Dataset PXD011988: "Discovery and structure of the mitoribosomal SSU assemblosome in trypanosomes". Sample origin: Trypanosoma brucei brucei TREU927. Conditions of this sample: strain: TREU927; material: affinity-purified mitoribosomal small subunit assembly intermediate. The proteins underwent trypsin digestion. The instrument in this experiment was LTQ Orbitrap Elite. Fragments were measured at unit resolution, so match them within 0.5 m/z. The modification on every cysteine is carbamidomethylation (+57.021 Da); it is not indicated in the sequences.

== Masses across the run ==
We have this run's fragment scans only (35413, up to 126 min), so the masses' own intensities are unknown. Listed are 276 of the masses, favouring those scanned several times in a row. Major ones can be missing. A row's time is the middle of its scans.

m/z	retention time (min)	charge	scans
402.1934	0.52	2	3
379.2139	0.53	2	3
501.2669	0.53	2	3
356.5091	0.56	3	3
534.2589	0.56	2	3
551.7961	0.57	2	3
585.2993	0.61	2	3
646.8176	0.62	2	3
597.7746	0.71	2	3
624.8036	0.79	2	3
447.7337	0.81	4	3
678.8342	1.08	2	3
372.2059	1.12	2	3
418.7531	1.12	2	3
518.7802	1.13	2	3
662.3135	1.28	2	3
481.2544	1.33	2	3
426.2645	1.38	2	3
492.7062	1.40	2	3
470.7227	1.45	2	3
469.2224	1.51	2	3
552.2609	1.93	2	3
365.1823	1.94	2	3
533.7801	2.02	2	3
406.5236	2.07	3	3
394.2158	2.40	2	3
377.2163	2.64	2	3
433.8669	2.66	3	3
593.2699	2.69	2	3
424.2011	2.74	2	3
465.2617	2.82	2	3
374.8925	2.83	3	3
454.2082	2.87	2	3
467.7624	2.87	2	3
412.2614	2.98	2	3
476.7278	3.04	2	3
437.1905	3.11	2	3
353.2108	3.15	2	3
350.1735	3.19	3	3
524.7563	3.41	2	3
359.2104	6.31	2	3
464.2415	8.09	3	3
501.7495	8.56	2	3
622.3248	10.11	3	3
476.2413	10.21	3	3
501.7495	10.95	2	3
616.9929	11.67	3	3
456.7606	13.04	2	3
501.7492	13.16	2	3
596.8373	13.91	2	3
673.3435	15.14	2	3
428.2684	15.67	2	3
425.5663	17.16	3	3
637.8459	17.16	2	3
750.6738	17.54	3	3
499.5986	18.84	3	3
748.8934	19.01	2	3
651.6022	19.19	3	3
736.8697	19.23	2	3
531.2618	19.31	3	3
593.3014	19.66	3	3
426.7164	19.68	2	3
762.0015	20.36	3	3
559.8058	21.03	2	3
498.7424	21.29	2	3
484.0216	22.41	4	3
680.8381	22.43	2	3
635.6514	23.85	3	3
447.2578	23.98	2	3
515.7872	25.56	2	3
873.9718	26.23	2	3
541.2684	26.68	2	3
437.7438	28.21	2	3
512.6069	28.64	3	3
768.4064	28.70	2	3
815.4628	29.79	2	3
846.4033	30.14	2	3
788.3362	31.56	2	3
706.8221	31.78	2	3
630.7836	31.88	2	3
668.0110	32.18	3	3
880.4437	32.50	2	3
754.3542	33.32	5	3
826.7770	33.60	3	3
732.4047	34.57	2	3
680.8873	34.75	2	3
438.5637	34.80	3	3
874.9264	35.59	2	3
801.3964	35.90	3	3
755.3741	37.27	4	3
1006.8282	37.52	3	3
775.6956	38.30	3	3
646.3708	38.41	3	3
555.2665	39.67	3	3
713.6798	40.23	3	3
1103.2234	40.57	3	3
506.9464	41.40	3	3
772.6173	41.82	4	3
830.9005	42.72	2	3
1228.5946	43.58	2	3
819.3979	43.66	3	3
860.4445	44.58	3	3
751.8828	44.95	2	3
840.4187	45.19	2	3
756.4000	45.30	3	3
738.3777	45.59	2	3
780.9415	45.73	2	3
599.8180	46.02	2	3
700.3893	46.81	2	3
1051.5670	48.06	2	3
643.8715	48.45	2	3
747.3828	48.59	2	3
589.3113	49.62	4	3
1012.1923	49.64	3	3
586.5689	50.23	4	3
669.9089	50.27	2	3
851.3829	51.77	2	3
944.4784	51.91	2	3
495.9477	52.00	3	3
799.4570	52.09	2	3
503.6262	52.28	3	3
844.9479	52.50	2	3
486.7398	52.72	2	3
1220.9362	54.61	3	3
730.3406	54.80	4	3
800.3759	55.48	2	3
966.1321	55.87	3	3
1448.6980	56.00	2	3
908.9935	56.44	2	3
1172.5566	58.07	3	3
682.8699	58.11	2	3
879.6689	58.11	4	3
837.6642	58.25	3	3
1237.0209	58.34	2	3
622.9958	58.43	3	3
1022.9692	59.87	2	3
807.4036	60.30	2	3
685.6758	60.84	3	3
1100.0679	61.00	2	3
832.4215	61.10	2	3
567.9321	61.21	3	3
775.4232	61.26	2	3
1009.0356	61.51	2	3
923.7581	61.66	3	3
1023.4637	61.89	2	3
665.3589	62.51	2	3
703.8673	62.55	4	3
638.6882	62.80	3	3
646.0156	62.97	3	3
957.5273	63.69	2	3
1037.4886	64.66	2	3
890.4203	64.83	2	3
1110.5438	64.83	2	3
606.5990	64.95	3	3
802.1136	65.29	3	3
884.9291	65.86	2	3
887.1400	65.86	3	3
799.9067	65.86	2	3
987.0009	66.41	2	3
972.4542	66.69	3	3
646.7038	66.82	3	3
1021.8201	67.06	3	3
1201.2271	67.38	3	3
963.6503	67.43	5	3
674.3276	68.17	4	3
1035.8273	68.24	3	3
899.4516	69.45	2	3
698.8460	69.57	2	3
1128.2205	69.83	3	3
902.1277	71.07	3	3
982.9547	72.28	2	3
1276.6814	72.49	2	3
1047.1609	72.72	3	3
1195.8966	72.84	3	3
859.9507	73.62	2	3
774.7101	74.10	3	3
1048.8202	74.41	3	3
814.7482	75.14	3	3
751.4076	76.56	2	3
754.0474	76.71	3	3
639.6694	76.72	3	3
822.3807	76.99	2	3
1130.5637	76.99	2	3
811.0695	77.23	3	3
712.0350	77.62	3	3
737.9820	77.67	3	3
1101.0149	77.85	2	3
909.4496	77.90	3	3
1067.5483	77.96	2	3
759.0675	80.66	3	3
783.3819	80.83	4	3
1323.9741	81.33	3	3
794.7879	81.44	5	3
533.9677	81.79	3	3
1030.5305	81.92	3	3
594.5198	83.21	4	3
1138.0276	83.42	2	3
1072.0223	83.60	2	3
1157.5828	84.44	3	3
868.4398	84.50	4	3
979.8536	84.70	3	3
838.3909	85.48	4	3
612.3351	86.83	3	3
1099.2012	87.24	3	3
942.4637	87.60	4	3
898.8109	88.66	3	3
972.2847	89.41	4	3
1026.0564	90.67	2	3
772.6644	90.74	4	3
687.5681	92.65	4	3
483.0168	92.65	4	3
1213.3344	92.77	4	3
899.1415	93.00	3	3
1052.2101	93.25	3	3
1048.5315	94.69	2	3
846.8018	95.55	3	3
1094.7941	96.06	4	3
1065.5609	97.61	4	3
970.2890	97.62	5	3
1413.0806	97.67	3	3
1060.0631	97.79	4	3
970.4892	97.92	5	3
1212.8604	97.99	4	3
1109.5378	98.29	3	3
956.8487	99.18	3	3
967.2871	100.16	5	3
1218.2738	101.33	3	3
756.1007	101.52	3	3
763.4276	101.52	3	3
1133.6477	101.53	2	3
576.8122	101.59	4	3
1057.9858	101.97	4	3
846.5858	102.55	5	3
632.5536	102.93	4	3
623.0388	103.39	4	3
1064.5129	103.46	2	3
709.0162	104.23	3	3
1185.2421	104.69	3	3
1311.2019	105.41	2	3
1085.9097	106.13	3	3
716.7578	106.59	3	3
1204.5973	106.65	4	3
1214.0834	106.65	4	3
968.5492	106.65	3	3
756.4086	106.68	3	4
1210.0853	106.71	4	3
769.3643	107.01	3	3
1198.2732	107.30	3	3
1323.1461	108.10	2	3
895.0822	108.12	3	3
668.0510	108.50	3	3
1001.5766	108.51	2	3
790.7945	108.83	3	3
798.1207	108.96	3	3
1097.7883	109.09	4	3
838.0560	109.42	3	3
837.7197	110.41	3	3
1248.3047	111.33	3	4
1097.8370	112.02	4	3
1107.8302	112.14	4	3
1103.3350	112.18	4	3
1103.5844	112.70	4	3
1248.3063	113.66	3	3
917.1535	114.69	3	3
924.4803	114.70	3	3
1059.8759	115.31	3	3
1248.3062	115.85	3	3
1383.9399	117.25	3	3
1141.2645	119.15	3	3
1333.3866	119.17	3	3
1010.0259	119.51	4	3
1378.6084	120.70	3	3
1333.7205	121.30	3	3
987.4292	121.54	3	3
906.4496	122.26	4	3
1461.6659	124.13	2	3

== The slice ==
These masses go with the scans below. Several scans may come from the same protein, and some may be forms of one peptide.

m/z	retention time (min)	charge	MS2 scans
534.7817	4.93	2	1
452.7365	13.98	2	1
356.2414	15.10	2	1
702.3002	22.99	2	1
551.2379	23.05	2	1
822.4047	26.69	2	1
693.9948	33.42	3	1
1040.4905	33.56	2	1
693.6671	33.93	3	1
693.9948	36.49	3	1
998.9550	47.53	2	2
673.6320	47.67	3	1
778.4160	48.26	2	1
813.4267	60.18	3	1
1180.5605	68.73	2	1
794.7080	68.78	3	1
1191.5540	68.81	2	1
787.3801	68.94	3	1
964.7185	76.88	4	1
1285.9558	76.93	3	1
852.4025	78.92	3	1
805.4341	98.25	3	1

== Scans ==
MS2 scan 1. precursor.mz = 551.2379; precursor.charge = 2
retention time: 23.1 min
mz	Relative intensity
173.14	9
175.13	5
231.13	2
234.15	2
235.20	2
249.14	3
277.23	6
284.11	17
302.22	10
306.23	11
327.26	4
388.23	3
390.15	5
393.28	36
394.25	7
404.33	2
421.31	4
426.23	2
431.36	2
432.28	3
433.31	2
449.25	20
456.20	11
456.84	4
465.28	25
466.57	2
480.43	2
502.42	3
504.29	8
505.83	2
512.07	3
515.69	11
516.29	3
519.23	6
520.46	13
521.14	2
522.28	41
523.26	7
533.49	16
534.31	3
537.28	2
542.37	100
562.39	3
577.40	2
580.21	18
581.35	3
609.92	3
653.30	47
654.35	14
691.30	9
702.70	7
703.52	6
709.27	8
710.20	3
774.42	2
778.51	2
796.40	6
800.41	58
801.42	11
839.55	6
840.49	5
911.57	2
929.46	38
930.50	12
Marked peaks:
  175.13 y1
  306.23 y2
  393.28 y3
  522.28 y4
  653.30 y5
  327.26 y5 2+
  800.41 y6
  929.46 y7
  465.28 y7 2+
  515.69 y8 2+
  173.14 b2
  302.22 b3
  449.25 b4
  580.21 b5
  709.27 b6
  796.40 b7
  504.29 y4-H2O
  456.20 y7-H2O 2+
  284.11 b3-H2O
  691.30 b6-H2O
  542.37 precursor-H2O 2+
  394.25 y3 isotope
  523.26 y4 isotope
  581.35 b5 isotope
  654.35 y5 isotope
  710.20 b6 isotope
  801.42 y6 isotope
  930.50 y7 isotope
Top candidate: ATEFMESMR
Posterior probability: 0.99
Could also be: -

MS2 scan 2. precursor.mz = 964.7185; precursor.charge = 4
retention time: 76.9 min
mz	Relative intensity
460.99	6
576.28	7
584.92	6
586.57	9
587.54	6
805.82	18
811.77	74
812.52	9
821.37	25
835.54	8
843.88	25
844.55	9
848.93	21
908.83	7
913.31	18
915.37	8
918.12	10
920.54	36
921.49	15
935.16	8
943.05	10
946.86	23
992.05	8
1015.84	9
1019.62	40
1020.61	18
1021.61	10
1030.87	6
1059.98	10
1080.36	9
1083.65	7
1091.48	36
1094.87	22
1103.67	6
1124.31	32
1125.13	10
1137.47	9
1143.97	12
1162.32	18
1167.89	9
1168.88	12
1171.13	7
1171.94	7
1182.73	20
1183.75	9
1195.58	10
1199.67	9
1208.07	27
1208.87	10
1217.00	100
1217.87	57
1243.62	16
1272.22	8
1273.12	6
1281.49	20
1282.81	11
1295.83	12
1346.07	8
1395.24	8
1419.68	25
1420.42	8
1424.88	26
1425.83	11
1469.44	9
Marked peaks:
  586.57 y5
  1167.89 y10
  811.77 y21 3+
  1281.49 y22 2+
  1419.68 y24 2+
  946.86 y24 3+
  1171.13 y30 3+
  576.28 b5
  821.37 b7
  920.54 b8
  460.99 b8 2+
  1019.62 b9
  1182.73 b10
  1424.88 b12
  1124.31 b29 3+
  908.83 y16-H2O 2+
  1272.22 y22-H2O 2+
  1217.00 y21 2+ or y31 3+
  1295.83 b11 or b22 2+
  921.49 b8 isotope
  1020.61 b9 isotope
  1183.75 b10 isotope
  1425.83 b12 isotope
Top candidate: (-17.03)-QPHTEMNVVYLEPGCHFLSFYGVDHTIDVLVQK
Posterior probability: 0.90
Could also be: -

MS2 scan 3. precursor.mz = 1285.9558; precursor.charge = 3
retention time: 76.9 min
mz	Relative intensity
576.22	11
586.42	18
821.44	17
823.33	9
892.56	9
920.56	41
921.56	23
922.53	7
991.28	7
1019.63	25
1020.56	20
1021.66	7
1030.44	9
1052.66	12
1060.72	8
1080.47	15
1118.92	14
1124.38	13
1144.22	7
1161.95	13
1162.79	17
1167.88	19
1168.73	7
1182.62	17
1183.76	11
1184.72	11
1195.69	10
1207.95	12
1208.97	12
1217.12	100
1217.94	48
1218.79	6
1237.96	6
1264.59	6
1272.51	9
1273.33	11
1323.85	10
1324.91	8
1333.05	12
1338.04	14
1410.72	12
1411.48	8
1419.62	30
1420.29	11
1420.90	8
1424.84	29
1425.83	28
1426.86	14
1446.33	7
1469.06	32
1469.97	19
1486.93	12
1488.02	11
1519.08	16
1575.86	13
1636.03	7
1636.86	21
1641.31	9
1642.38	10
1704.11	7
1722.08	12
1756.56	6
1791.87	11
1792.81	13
Same neutral mass as scan 2, in a different charge state and at about the same time. The peaks in common include scan 2's b7, b8, b9, b10, b12, y5, y10 and y24 2+.
Marked peaks:
  586.42 y5
  1052.66 y9
  1167.88 y10
  1323.85 y12
  1486.93 y13
  991.28 y17 2+
  1338.04 y23 2+
  1419.62 y24 2+
  1469.06 y25 2+
  821.44 b7
  920.56 b8
  1019.63 b9
  1182.62 b10
  1424.84 b12
  1636.03 b28 2+
  1161.95 b30 3+
  1704.11 y15-NH3
  892.56 a8 or y23 3+
  921.56 b8 isotope
  1020.56 b9 isotope
  1183.76 b10 isotope
  1324.91 y12 isotope
  1425.83 b12 isotope
  1488.02 y13 isotope
Top candidate: (-17.03)-QPHTEMNVVYLEPGCHFLSFYGVDHTIDVLVQK
Posterior probability: 0.90
Could also be: -

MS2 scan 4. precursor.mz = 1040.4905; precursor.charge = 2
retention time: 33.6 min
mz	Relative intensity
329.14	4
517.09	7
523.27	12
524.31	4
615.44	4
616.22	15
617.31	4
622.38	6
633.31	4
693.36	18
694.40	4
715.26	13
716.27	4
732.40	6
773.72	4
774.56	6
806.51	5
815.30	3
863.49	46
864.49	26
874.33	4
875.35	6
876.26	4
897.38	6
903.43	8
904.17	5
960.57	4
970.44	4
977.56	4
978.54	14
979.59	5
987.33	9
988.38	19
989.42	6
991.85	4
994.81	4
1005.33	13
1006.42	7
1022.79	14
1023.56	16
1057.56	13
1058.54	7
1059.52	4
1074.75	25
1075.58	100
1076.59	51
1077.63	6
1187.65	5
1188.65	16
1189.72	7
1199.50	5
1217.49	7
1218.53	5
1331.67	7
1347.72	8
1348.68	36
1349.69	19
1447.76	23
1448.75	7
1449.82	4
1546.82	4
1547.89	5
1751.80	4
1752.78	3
Marked peaks:
  329.14 y3
  523.27 y5
  622.38 y6
  693.36 y7
  806.51 y8
  863.49 y9
  978.54 y10
  1075.58 y11
  1188.65 y12
  1348.68 y13
  1447.76 y14
  1546.82 y15
  903.43 y18 2+
  633.31 b6
  732.40 b7
  1005.33 b9
  1217.49 b11
  1751.80 b17
  1057.56 y11-H2O
  1331.67 y13-NH3
  517.09 b5-NH3
  616.22 b6-NH3
  715.26 b7-NH3
  874.33 b8-H2O
  875.35 b8-NH3
  987.33 b9-H2O
  988.38 b9-NH3
  1199.50 b11-H2O
  977.56 a9
  524.31 y5 isotope
  617.31 b6-NH3 isotope
  694.40 y7 isotope
  716.27 b7-NH3 isotope
  864.49 y9 isotope
  876.26 b8-NH3 isotope
  979.59 y10 isotope
  989.42 b9-NH3 isotope
  1006.42 b9 isotope
  1076.59 y11 isotope
  1189.72 y12 isotope
  1218.53 b11 isotope
  1349.69 y13 isotope
  1448.75 y14 isotope
  1547.89 y15 isotope
  1752.78 b17 isotope
Top candidate: CNSGDVVCLPN(+0.98)GIAVGHGPR
Posterior probability: 0.99
Could also be: -

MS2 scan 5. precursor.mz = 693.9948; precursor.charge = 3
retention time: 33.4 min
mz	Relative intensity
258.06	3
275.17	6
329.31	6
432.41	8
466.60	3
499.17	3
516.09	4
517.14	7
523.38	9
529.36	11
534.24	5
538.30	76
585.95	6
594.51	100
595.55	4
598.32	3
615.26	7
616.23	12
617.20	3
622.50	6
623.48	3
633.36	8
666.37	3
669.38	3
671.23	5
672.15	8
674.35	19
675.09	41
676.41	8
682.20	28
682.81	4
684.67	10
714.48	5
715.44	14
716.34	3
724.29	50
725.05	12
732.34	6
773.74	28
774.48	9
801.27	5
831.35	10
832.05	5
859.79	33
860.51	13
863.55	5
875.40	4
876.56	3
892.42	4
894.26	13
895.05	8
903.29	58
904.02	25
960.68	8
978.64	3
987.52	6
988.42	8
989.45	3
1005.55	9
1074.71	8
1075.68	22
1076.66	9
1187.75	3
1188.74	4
Same neutral mass as scan 4, in a different charge state and at about the same time. Recurring here: that scan's y3, y5, y6, y9, y10, y11, y12 and y18 2+.
Marked peaks:
  329.31 y3
  523.38 y5
  622.50 y6
  863.55 y9
  432.41 y9 2+
  978.64 y10
  1075.68 y11
  538.30 y11 2+
  1188.74 y12
  594.51 y12 2+
  675.09 y13 2+
  724.29 y14 2+
  831.35 y16 2+
  859.79 y17 2+
  903.29 y18 2+
  960.68 y19 2+
  275.17 b2
  534.24 b5
  633.36 b6
  732.34 b7
  892.42 b8
  1005.55 b9
  676.41 y7-NH3
  258.06 b2-NH3
  615.26 b6-H2O
  616.23 b6-NH3
  714.48 b7-H2O
  875.40 b8-NH3
  987.52 b9-H2O
  988.42 b9-NH3
  715.44 b7-NH3 or y14-H2O 2+
  617.20 b6-NH3 isotope
  623.48 y6 isotope
  989.45 b9-NH3 isotope
  1076.66 y11 isotope
Top candidate: CNSGDVVCLPN(+0.98)GIAVGHGPR
Posterior probability: 0.98
Could also be: -

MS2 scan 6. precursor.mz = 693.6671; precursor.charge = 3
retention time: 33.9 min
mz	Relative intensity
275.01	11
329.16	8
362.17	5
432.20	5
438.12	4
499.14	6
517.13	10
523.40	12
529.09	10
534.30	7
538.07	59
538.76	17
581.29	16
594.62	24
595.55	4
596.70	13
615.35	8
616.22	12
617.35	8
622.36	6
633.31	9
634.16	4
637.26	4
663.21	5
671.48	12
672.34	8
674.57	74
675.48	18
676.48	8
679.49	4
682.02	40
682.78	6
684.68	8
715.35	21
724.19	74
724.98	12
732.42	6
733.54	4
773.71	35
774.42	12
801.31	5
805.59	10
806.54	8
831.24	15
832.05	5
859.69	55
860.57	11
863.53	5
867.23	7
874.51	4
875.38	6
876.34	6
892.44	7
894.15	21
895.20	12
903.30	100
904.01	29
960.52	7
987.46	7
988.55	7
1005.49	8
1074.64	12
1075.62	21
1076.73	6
Compared with scan 5, the neutral mass is about 0.98 Da lighter. Shared peaks include scan 5's y9, y9 2+, y11 2+, y12 2+, y14 2+, y16 2+, y17 2+ and y18 2+.
Marked peaks:
  329.16 y3
  523.40 y5
  622.36 y6
  863.53 y9
  432.20 y9 2+
  1074.64 y11
  538.07 y11 2+
  594.62 y12 2+
  674.57 y13 2+
  724.19 y14 2+
  773.71 y15 2+
  831.24 y16 2+
  859.69 y17 2+
  903.30 y18 2+
  275.01 b2
  362.17 b3
  534.30 b5
  633.31 b6
  732.42 b7
  892.44 b8
  1005.49 b9
  637.26 b12 2+
  894.15 y18-H2O 2+
  517.13 b5-NH3
  615.35 b6-H2O
  616.22 b6-NH3
  875.38 b8-NH3
  987.46 b9-H2O
  715.35 b7-NH3 or y14-NH3 2+
  634.16 b6 isotope
Top candidate: CNSGDVVCLPNGIAVGHGPR
Posterior probability: 0.99
Could also be: -

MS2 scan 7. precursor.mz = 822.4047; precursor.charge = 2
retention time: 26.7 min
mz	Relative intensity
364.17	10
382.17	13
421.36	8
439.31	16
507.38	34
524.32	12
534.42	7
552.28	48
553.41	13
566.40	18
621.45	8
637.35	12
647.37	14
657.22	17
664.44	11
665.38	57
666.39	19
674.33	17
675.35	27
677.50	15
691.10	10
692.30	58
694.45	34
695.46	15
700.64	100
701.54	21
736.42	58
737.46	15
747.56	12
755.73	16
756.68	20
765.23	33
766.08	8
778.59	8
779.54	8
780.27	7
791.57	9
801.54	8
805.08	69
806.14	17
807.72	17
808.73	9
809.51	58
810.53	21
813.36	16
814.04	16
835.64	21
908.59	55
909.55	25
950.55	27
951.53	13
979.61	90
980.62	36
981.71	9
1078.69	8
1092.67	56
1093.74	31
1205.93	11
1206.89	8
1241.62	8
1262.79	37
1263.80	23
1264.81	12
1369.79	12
Marked peaks:
  566.40 y4
  694.45 y5
  809.51 y6
  908.59 y7
  979.61 y8
  1092.67 y9
  1262.79 y11
  700.64 y12 2+
  765.23 y13 2+
  382.17 b3
  439.31 b4
  552.28 b5
  665.38 b6
  736.42 b7
  835.64 b8
  950.55 b9
  1078.69 b10
  1241.62 b11
  621.45 b11 2+
  1369.79 b12
  364.17 b3-H2O
  534.42 b5-H2O
  647.37 b6-H2O
  524.32 a5
  637.35 a6
  813.36 precursor-H2O 2+
  553.41 b5 isotope
  666.39 b6 isotope
  695.46 y5 isotope
  737.46 b7 isotope
  810.53 y6 isotope
  909.55 y7 isotope
  951.53 b9 isotope
  980.62 y8 isotope
  1093.74 y9 isotope
  1263.80 y11 isotope
Top candidate: DEHGLLAVDQYQQK
Posterior probability: 0.99
Could also be: -

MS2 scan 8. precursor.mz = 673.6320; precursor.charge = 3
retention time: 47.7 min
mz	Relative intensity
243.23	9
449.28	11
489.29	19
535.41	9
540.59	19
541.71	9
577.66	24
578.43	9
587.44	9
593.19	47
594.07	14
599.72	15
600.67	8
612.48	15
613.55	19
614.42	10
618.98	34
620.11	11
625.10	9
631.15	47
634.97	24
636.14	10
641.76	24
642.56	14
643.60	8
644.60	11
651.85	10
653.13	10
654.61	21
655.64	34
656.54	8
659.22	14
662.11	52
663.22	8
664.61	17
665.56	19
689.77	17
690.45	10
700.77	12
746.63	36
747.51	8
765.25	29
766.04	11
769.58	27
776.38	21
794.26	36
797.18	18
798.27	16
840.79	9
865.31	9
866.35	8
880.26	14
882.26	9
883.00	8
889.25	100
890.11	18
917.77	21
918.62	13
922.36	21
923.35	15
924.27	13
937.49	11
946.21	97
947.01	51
Marked peaks: no assignments
Top candidate: not identified

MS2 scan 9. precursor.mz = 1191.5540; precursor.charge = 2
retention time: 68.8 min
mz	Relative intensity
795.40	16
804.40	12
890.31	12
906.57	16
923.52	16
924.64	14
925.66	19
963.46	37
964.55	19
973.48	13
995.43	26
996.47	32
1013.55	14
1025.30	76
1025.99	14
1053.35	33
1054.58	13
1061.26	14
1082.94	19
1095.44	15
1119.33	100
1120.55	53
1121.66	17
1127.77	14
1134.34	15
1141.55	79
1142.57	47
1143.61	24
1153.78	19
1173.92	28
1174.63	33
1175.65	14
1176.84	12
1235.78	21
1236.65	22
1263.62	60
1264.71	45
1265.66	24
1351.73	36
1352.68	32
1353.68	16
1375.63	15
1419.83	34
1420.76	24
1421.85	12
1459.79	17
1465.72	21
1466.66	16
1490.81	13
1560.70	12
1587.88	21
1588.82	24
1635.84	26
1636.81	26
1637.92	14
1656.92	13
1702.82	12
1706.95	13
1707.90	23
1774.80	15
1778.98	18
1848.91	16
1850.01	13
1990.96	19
Marked peaks: no assignments
Top candidate: no reliable match

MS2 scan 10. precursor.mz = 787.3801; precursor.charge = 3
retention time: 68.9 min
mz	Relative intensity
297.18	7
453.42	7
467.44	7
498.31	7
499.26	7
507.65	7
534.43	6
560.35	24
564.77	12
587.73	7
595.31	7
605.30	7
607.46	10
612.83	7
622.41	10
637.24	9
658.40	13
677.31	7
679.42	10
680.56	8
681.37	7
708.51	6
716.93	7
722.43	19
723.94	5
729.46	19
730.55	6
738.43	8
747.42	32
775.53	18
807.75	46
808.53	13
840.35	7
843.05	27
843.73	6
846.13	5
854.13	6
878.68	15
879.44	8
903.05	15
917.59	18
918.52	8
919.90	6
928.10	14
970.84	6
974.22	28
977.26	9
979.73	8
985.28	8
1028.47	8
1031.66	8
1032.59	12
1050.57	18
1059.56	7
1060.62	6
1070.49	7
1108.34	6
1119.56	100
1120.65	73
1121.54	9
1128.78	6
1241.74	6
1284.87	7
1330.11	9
Marked peaks:
  1119.56 y9
  560.35 y9 2+
  722.43 y12 2+
  807.75 y14 2+
  843.05 y15 2+
  878.68 y16 2+
  970.84 y18 2+
  534.43 b5
  605.30 b6
  747.42 b8
  917.59 b10
  1031.66 b11
  564.77 b12 2+
  1241.74 b13
  658.40 b7-H2O
  729.46 b8-H2O
  730.55 b8-H2O isotope
  918.52 b10 isotope
  1120.65 y9 isotope
Top candidate: SMDSIAAAGLNPIPVQWSEMDK
Posterior probability: 0.90
Could also be: -

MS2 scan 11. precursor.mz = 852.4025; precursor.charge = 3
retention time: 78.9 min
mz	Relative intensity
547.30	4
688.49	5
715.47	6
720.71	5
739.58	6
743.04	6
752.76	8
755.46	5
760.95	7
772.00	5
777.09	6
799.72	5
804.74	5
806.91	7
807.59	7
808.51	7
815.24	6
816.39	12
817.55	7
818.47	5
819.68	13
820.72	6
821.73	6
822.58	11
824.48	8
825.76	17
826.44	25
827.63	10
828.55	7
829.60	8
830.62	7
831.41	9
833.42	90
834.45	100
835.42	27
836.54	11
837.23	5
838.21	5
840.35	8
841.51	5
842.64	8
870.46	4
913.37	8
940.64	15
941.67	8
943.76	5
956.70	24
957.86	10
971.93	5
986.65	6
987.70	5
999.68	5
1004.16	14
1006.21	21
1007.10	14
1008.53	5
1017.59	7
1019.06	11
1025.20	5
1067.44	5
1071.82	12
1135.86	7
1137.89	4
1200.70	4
Marked peaks:
  940.64 y8
  956.70 y17 2+
  1006.21 y18 2+
  1071.82 y19 2+
  816.39 a8
  819.68 y22 3+ or y14-NH3 2+
  826.44 b8-H2O or y7-NH3
  913.37 b17 2+ or y16 2+
  941.67 y8 isotope
Top candidate: VADQMVSIGATFLEMPLTGMEHR, carrying a sodium ion in place of a proton (+21.982 Da) at an undetermined site
Posterior probability: 0.40
Could also be: -

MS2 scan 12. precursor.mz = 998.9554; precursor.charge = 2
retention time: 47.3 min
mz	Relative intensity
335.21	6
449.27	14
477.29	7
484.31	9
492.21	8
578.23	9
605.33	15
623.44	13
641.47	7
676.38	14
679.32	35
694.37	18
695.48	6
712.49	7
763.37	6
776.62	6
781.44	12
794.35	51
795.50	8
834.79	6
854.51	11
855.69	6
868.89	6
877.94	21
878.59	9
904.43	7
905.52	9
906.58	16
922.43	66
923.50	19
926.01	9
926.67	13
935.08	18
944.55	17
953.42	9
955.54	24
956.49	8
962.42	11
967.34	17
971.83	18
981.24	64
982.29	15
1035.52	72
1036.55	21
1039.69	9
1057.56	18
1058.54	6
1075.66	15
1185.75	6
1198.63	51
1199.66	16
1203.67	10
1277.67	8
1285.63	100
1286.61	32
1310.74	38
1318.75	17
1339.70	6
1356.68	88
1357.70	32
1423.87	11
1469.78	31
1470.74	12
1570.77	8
Marked peaks:
  335.21 y2
  449.27 y3
  578.23 y4
  679.32 y5
  794.35 y6
  922.43 y7
  1035.52 y8
  1198.63 y9
  1285.63 y10
  1356.68 y11
  1469.78 y12
  1570.77 y13
  877.94 y15 2+
  906.58 y16 2+
  935.08 y17 2+
  641.47 b8
  712.49 b9
  962.42 b11
  1075.66 b12
  1203.67 b13
  1318.75 b14
  904.43 y7-H2O
  1339.70 y11-NH3
  868.89 y15-H2O 2+
  926.01 y17-H2O 2+
  623.44 b8-H2O
  694.37 b9-H2O
  781.44 b10-H2O
  944.55 b11-H2O
  1057.56 b12-H2O
  1185.75 b13-H2O
  695.48 b9-H2O isotope
  795.50 y6 isotope
  923.50 y7 isotope
  1036.55 y8 isotope
  1058.54 b12-H2O isotope
  1199.66 y9 isotope
  1286.61 y10 isotope
  1357.70 y11 isotope
  1470.74 y12 isotope
Top candidate: GAGGPSTLASYLQDTENCR
Posterior probability: 0.99
Could also be: -

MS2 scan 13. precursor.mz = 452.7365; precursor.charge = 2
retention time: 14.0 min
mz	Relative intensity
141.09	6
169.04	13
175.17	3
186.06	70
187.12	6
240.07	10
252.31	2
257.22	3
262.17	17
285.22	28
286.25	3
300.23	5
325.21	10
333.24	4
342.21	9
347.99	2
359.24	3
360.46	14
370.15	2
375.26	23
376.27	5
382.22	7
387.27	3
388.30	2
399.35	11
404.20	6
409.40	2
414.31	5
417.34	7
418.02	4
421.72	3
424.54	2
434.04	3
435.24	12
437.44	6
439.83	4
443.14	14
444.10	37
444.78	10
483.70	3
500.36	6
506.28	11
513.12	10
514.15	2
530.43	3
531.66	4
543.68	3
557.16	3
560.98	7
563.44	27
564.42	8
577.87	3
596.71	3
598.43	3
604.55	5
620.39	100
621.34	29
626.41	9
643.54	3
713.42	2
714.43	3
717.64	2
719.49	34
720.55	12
Marked peaks:
  175.17 y1
  262.17 y2
  375.26 y3
  506.28 y4
  563.44 y5
  620.39 y6
  719.49 y7
  360.46 y7 2+
  186.06 b2
  285.22 b3
  342.21 b4
  399.35 b5
  169.04 b2-NH3
  325.21 b4-NH3
  382.22 b5-NH3
  626.41 b7-NH3
  713.42 b8-NH3
  257.22 a3
  444.10 precursor-H2O 2+
  376.27 y3 isotope
  564.42 y5 isotope
  621.34 y6 isotope
  720.55 y7 isotope
Top candidate: ANVGGMLSR
Posterior probability: 0.99
Could also be: -

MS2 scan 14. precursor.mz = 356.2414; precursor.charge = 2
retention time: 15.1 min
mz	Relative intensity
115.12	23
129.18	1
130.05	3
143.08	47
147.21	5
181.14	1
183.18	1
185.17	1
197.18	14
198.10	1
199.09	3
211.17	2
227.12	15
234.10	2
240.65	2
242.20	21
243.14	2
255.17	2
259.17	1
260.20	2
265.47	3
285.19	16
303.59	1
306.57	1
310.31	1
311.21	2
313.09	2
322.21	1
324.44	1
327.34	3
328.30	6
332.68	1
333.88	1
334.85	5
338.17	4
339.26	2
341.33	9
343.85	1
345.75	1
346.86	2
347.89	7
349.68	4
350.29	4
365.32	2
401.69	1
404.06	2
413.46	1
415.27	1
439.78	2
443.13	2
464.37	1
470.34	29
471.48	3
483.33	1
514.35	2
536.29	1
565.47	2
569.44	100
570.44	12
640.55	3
Marked peaks:
  147.21 y1
  260.20 y2
  470.34 y4
  569.44 y5
  285.19 y5 2+
  640.55 y6
  143.08 b2
  242.20 b3
  130.05 y1-NH3
  115.12 a2
  327.34 a4
  471.48 y4 isotope
  570.44 y5 isotope
Top candidate: AAVLPLK
Posterior probability: 0.98
Could also be: -

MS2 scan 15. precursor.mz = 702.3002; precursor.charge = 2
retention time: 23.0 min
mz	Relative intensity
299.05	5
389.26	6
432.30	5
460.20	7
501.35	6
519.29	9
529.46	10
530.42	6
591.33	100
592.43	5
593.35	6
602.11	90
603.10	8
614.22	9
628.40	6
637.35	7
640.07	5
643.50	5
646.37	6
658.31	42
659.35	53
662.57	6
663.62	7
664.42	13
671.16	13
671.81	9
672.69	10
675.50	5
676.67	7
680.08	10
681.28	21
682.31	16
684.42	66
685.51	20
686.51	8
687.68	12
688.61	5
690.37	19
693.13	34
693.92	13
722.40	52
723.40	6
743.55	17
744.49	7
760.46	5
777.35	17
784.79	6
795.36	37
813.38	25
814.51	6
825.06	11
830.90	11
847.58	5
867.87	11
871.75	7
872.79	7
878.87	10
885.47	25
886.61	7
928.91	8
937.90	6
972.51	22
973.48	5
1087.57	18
Marked peaks:
  591.33 y5
  722.40 y6
  885.47 y7
  972.51 y8
  1087.57 y9
  432.30 b5
  519.29 b6
  813.38 b8
  501.35 b6-H2O
  795.36 b8-H2O
  693.13 precursor-H2O 2+
  592.43 y5 isotope
  723.40 y6 isotope
  814.51 b8 isotope
  886.61 y7 isotope
  973.48 y8 isotope
Top candidate: GTSADSYMPMTSR
Posterior probability: 0.90
Could also be: -

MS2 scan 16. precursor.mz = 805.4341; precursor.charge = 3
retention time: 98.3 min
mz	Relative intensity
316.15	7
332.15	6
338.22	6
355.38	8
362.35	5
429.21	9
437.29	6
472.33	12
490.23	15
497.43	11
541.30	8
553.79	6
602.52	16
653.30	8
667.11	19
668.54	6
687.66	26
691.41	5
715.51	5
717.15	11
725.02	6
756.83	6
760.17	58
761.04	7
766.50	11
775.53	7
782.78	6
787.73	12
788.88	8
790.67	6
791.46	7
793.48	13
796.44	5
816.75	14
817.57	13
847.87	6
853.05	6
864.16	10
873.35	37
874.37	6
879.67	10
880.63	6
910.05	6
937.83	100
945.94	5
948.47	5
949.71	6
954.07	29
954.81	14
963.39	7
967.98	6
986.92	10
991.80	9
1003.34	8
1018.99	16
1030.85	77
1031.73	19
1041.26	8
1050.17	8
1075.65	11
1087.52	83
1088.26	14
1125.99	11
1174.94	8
Marked peaks:
  490.23 y4
  948.47 y8
  602.52 y10 2+
  667.11 y11 2+
  760.17 y13 2+
  816.75 y14 2+
  873.35 y15 2+
  937.83 y16 2+
  1030.85 y17 2+
  687.66 y17 3+
  1087.52 y18 2+
  355.38 b3
  541.30 b4
  791.46 b13 2+
  864.16 y15-H2O 2+
  338.22 b3-NH3
  653.30 b5-NH3
  766.50 b6-NH3
  954.07 b16-H2O 2+
Top candidate: QLLWELLSVEVRDEVDELTK
Posterior probability: 0.98
Could also be: -

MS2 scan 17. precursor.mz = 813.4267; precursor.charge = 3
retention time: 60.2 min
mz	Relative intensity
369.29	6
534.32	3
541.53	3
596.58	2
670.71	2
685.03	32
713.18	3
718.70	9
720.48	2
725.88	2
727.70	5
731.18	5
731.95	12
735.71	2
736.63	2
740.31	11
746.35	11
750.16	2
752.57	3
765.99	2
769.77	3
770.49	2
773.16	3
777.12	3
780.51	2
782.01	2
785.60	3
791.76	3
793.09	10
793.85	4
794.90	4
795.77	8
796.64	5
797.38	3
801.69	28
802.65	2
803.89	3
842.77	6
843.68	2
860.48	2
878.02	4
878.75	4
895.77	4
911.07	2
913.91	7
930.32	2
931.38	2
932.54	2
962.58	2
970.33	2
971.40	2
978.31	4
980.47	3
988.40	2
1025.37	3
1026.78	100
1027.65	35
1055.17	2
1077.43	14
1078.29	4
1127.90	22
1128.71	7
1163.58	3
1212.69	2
Marked peaks:
  878.02 y16 2+
  685.03 y19 3+
  1077.43 y20 2+
  1127.90 y21 2+
  1026.78 y19 2+ or b20 2+
Top candidate: IATTPEAADDLMQPIRDVGGVLR
Posterior probability: 0.99
Could also be: -

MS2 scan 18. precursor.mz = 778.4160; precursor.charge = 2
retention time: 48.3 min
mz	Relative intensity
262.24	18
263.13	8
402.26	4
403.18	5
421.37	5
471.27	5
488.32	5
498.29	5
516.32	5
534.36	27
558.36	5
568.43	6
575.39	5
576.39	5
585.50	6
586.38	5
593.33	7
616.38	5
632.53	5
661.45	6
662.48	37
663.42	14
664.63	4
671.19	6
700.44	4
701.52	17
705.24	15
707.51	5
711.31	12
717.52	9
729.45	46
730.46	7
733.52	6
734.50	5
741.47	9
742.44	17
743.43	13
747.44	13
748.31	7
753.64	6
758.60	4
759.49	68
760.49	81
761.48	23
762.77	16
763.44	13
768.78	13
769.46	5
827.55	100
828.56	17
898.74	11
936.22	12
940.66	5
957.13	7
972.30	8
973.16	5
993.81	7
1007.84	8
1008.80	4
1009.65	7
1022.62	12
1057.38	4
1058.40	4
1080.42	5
Marked peaks:
  534.36 y4
  827.55 y7
  940.66 y8
  729.45 b7
  1022.62 b10
  516.32 y4-H2O
  711.31 b7-H2O
  701.52 a7
  828.56 y7 isotope
Top candidate: GGIVCEIPPVPVYR
Posterior probability: 0.55
Could also be: -

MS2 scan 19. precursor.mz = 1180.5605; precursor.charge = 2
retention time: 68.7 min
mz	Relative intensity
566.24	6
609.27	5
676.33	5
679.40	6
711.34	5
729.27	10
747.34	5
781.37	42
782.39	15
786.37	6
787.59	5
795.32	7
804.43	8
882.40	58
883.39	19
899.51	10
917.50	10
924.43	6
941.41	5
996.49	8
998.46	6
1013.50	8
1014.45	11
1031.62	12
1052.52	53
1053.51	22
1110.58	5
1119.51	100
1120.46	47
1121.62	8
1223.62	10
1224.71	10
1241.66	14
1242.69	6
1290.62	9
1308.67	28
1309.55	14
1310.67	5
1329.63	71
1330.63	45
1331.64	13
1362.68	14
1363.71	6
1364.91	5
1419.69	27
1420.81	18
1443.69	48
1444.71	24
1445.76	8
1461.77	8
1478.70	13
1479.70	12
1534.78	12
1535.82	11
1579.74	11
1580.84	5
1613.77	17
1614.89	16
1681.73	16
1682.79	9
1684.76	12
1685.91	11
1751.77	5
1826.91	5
The same neutral mass as scan 10, at another charge and at about the same time. Shared peaks include that scan's b8, b10, b11, b13 and y9.
Marked peaks:
  609.27 y5
  795.32 y6
  1119.51 y9
  1329.63 y11
  1443.69 y12
  1613.77 y14
  1684.76 y15
  1826.91 y17
  676.33 b7
  747.34 b8
  804.43 b9
  917.50 b10
  1031.62 b11
  1241.66 b13
  1751.77 b17
  729.27 b8-H2O
  786.37 b9-H2O
  899.51 b10-H2O
  1013.50 b11-H2O
  1014.45 b11-NH3
  1110.58 b12-H2O
  1223.62 b13-H2O
  1419.69 b15-H2O
  1120.46 y9 isotope
  1242.69 b13 isotope
  1330.63 y11 isotope
  1420.81 b15-H2O isotope
  1444.71 y12 isotope
  1614.89 y14 isotope
  1685.91 y15 isotope
Top candidate: SMDSIAAAGLNPIPVQWSEMDK
Posterior probability: 0.90
Could also be: -

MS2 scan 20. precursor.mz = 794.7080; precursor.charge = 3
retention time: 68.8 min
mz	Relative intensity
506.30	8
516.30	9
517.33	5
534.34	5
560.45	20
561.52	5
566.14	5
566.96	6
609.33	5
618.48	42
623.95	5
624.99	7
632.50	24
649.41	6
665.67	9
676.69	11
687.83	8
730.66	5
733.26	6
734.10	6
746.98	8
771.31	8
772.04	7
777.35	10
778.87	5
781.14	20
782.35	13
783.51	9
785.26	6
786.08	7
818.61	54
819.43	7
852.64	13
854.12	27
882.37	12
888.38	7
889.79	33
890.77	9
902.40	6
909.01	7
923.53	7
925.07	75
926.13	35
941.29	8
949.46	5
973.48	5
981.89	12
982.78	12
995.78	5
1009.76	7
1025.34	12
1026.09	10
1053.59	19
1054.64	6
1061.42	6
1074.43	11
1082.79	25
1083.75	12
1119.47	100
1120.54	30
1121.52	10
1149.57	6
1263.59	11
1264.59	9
Marked peaks: no assignments
Top candidate: unidentified

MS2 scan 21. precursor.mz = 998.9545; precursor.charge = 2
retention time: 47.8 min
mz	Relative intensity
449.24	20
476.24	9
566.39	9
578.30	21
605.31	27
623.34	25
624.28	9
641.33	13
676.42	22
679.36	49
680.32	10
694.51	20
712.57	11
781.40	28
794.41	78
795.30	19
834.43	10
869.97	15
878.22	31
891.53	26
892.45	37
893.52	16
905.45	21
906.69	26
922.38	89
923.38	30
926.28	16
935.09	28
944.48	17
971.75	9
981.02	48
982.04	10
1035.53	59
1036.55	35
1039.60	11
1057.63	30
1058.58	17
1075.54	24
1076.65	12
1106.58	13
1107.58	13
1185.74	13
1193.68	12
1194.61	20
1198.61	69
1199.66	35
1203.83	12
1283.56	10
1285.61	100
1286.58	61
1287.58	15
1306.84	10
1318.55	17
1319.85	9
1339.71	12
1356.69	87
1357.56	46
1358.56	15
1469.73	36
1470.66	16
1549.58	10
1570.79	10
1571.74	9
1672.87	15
The same precursor as scan 12. Shared peaks include that scan's y9, y10, y11, y12, y13, y15 2+, y16 2+ and y17 2+.
Marked peaks:
  449.24 y3
  578.30 y4
  679.36 y5
  794.41 y6
  922.38 y7
  1035.53 y8
  1198.61 y9
  1285.61 y10
  1356.69 y11
  1469.73 y12
  1570.79 y13
  878.22 y15 2+
  906.69 y16 2+
  935.09 y17 2+
  641.33 b8
  712.57 b9
  1075.54 b12
  1318.55 b14
  905.45 y7-NH3
  623.34 b8-H2O
  694.51 b9-H2O
  781.40 b10-H2O
  944.48 b11-H2O
  1057.63 b12-H2O
  1185.74 b13-H2O
  624.28 b8-H2O isotope
  680.32 y5 isotope
  795.30 y6 isotope
  923.38 y7 isotope
  1036.55 y8 isotope
  1058.58 b12-H2O isotope
  1076.65 b12 isotope
  1199.66 y9 isotope
  1286.58 y10 isotope
  1357.56 y11 isotope
  1470.66 y12 isotope
  1571.74 y13 isotope
Top candidate: GAGGPSTLASYLQDTENCR
Posterior probability: 0.99
Could also be: -

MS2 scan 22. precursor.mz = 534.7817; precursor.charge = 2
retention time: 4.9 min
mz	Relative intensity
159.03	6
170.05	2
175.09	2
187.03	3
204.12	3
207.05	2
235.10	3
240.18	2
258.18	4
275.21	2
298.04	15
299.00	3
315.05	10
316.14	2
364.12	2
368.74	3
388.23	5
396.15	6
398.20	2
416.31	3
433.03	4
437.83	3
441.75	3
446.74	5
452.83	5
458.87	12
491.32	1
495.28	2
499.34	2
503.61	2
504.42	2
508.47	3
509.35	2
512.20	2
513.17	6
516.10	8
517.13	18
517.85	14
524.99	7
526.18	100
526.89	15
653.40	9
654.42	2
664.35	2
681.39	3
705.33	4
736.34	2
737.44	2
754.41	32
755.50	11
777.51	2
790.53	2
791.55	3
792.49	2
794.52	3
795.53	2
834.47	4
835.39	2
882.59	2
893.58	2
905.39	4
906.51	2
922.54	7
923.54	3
Marked peaks:
  275.21 y2
  516.10 y4
  653.40 y5
  754.41 y6
  882.59 y7
  441.75 y7 2+
  315.05 b2
  416.31 b3
  681.39 b5
  794.52 b6
  922.54 b7
  258.18 y2-NH3
  499.34 y4-NH3
  737.44 y6-NH3
  298.04 b2-NH3
  664.35 b5-NH3
  905.39 b7-NH3
  526.18 precursor-H2O 2+
  654.42 y5 isotope
  755.50 y6 isotope
  795.53 b6 isotope
  906.51 b7-NH3 isotope
  923.54 b7 isotope
Top candidate: WQTHQLQK
Posterior probability: 0.99
Could also be: -

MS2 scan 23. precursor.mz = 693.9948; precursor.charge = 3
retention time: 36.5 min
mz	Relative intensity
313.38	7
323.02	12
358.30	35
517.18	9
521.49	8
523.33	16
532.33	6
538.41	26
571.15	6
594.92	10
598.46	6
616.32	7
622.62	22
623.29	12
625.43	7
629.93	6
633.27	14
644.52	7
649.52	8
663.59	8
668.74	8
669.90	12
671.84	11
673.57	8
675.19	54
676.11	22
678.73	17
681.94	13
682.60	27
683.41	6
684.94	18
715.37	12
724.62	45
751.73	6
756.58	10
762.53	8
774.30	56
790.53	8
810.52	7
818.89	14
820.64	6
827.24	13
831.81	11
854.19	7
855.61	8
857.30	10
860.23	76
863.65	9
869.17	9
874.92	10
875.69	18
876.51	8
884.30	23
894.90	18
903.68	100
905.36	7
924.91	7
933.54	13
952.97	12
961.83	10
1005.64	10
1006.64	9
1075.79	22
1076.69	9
The same precursor as scan 5, but 3 min later. The peaks in common include that scan's y11, y11 2+, y12 2+, y13 2+, y14 2+, y16 2+, y17 2+ and y18 2+.
Marked peaks:
  523.33 y5
  622.62 y6
  863.65 y9
  1075.79 y11
  538.41 y11 2+
  594.92 y12 2+
  675.19 y13 2+
  724.62 y14 2+
  774.30 y15 2+
  831.81 y16 2+
  860.23 y17 2+
  903.68 y18 2+
  633.27 b6
  1005.64 b9
  905.36 b18 2+
  616.32 b6-NH3
  715.37 b7-NH3
  1076.69 y11 isotope
Top candidate: CNSGDVVCLPN(+0.98)GIAVGHGPR
Posterior probability: 0.95
Could also be: -

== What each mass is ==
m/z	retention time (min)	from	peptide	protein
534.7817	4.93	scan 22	WQTHQLQK	RNA-editing substrate-binding complex 5 protein domain-containing protein (Q389F5)
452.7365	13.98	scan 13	ANVGGMLSR	RNA-editing substrate-binding complex 5 protein domain-containing protein (Q389F5)
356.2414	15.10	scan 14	AAVLPLK	RNA-editing substrate-binding complex 5 protein domain-containing protein (Q389F5)
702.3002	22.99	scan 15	GTSADSYMPMTSR	Tb08.26E13.370
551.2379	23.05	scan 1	ATEFMESMR	RNA-editing substrate-binding complex 5 protein domain-containing protein (Q389F5)
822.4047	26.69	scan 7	DEHGLLAVDQYQQK	RNA-editing substrate-binding complex 5 protein domain-containing protein (Q389F5)
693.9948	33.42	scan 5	CNSGDVVCLPN(+0.98)GIAVGHGPR	RNA-editing substrate-binding complex 5 protein domain-containing protein (Q389F5)
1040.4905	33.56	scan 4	CNSGDVVCLPN(+0.98)GIAVGHGPR	RNA-editing substrate-binding complex 5 protein domain-containing protein (Q389F5)
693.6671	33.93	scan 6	CNSGDVVCLPNGIAVGHGPR	RNA-editing substrate-binding complex 5 protein domain-containing protein (Q389F5)
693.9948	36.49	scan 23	CNSGDVVCLPN(+0.98)GIAVGHGPR	RNA-editing substrate-binding complex 5 protein domain-containing protein (Q389F5)
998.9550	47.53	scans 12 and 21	GAGGPSTLASYLQDTENCR	RNA-editing substrate-binding complex 5 protein domain-containing protein (Q389F5)
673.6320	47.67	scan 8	unknown	-
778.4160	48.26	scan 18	GGIVCEIPPVPVYR (uncertain)	Uncharacterized protein (Q586Z4), if the peptide is right
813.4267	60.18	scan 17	IATTPEAADDLMQPIRDVGGVLR	Uncharacterized protein (Q586Z4)
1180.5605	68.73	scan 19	SMDSIAAAGLNPIPVQWSEMDK	RNA-editing substrate-binding complex 5 protein domain-containing protein (Q389F5)
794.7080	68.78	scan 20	unknown	-
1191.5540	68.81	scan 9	unknown	-
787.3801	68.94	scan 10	SMDSIAAAGLNPIPVQWSEMDK	RNA-editing substrate-binding complex 5 protein domain-containing protein (Q389F5)
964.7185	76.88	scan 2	(-17.03)-QPHTEMNVVYLEPGCHFLSFYGVDHTIDVLVQK	RNA-editing substrate-binding complex 5 protein domain-containing protein (Q389F5)
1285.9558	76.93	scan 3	(-17.03)-QPHTEMNVVYLEPGCHFLSFYGVDHTIDVLVQK	RNA-editing substrate-binding complex 5 protein domain-containing protein (Q389F5)
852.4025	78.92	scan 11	VADQMVSIGATFLEMPLTGMEHR with a sodium ion in place of a proton (+21.982 Da); the site is not settled (only a guess)	RNA-editing substrate-binding complex 5 protein domain-containing protein (Q389F5), if the peptide is right
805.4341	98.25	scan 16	QLLWELLSVEVRDEVDELTK	Tb08.26E13.370

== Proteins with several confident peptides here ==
- Scans 1, 2, 3, 4, 5, 6, 7, 10, 12, 13, 14, 19, 21, 22 and 23: 9 peptides of RNA-editing substrate-binding complex 5 protein domain-containing protein (Tb10.389.1910, Q389F5). These scans cover residues 95-103, 107-145, 198-244, 249-270, 277-283, 287-295 and 303-310 of its 310 residues. Scan 11 may belong here too.
- Scans 15 and 16: 2 peptides of Uncharacterized protein (Tb08.26E13.370, Q57X13). These scans cover residues 90-102 and 302-321 of its 368 residues.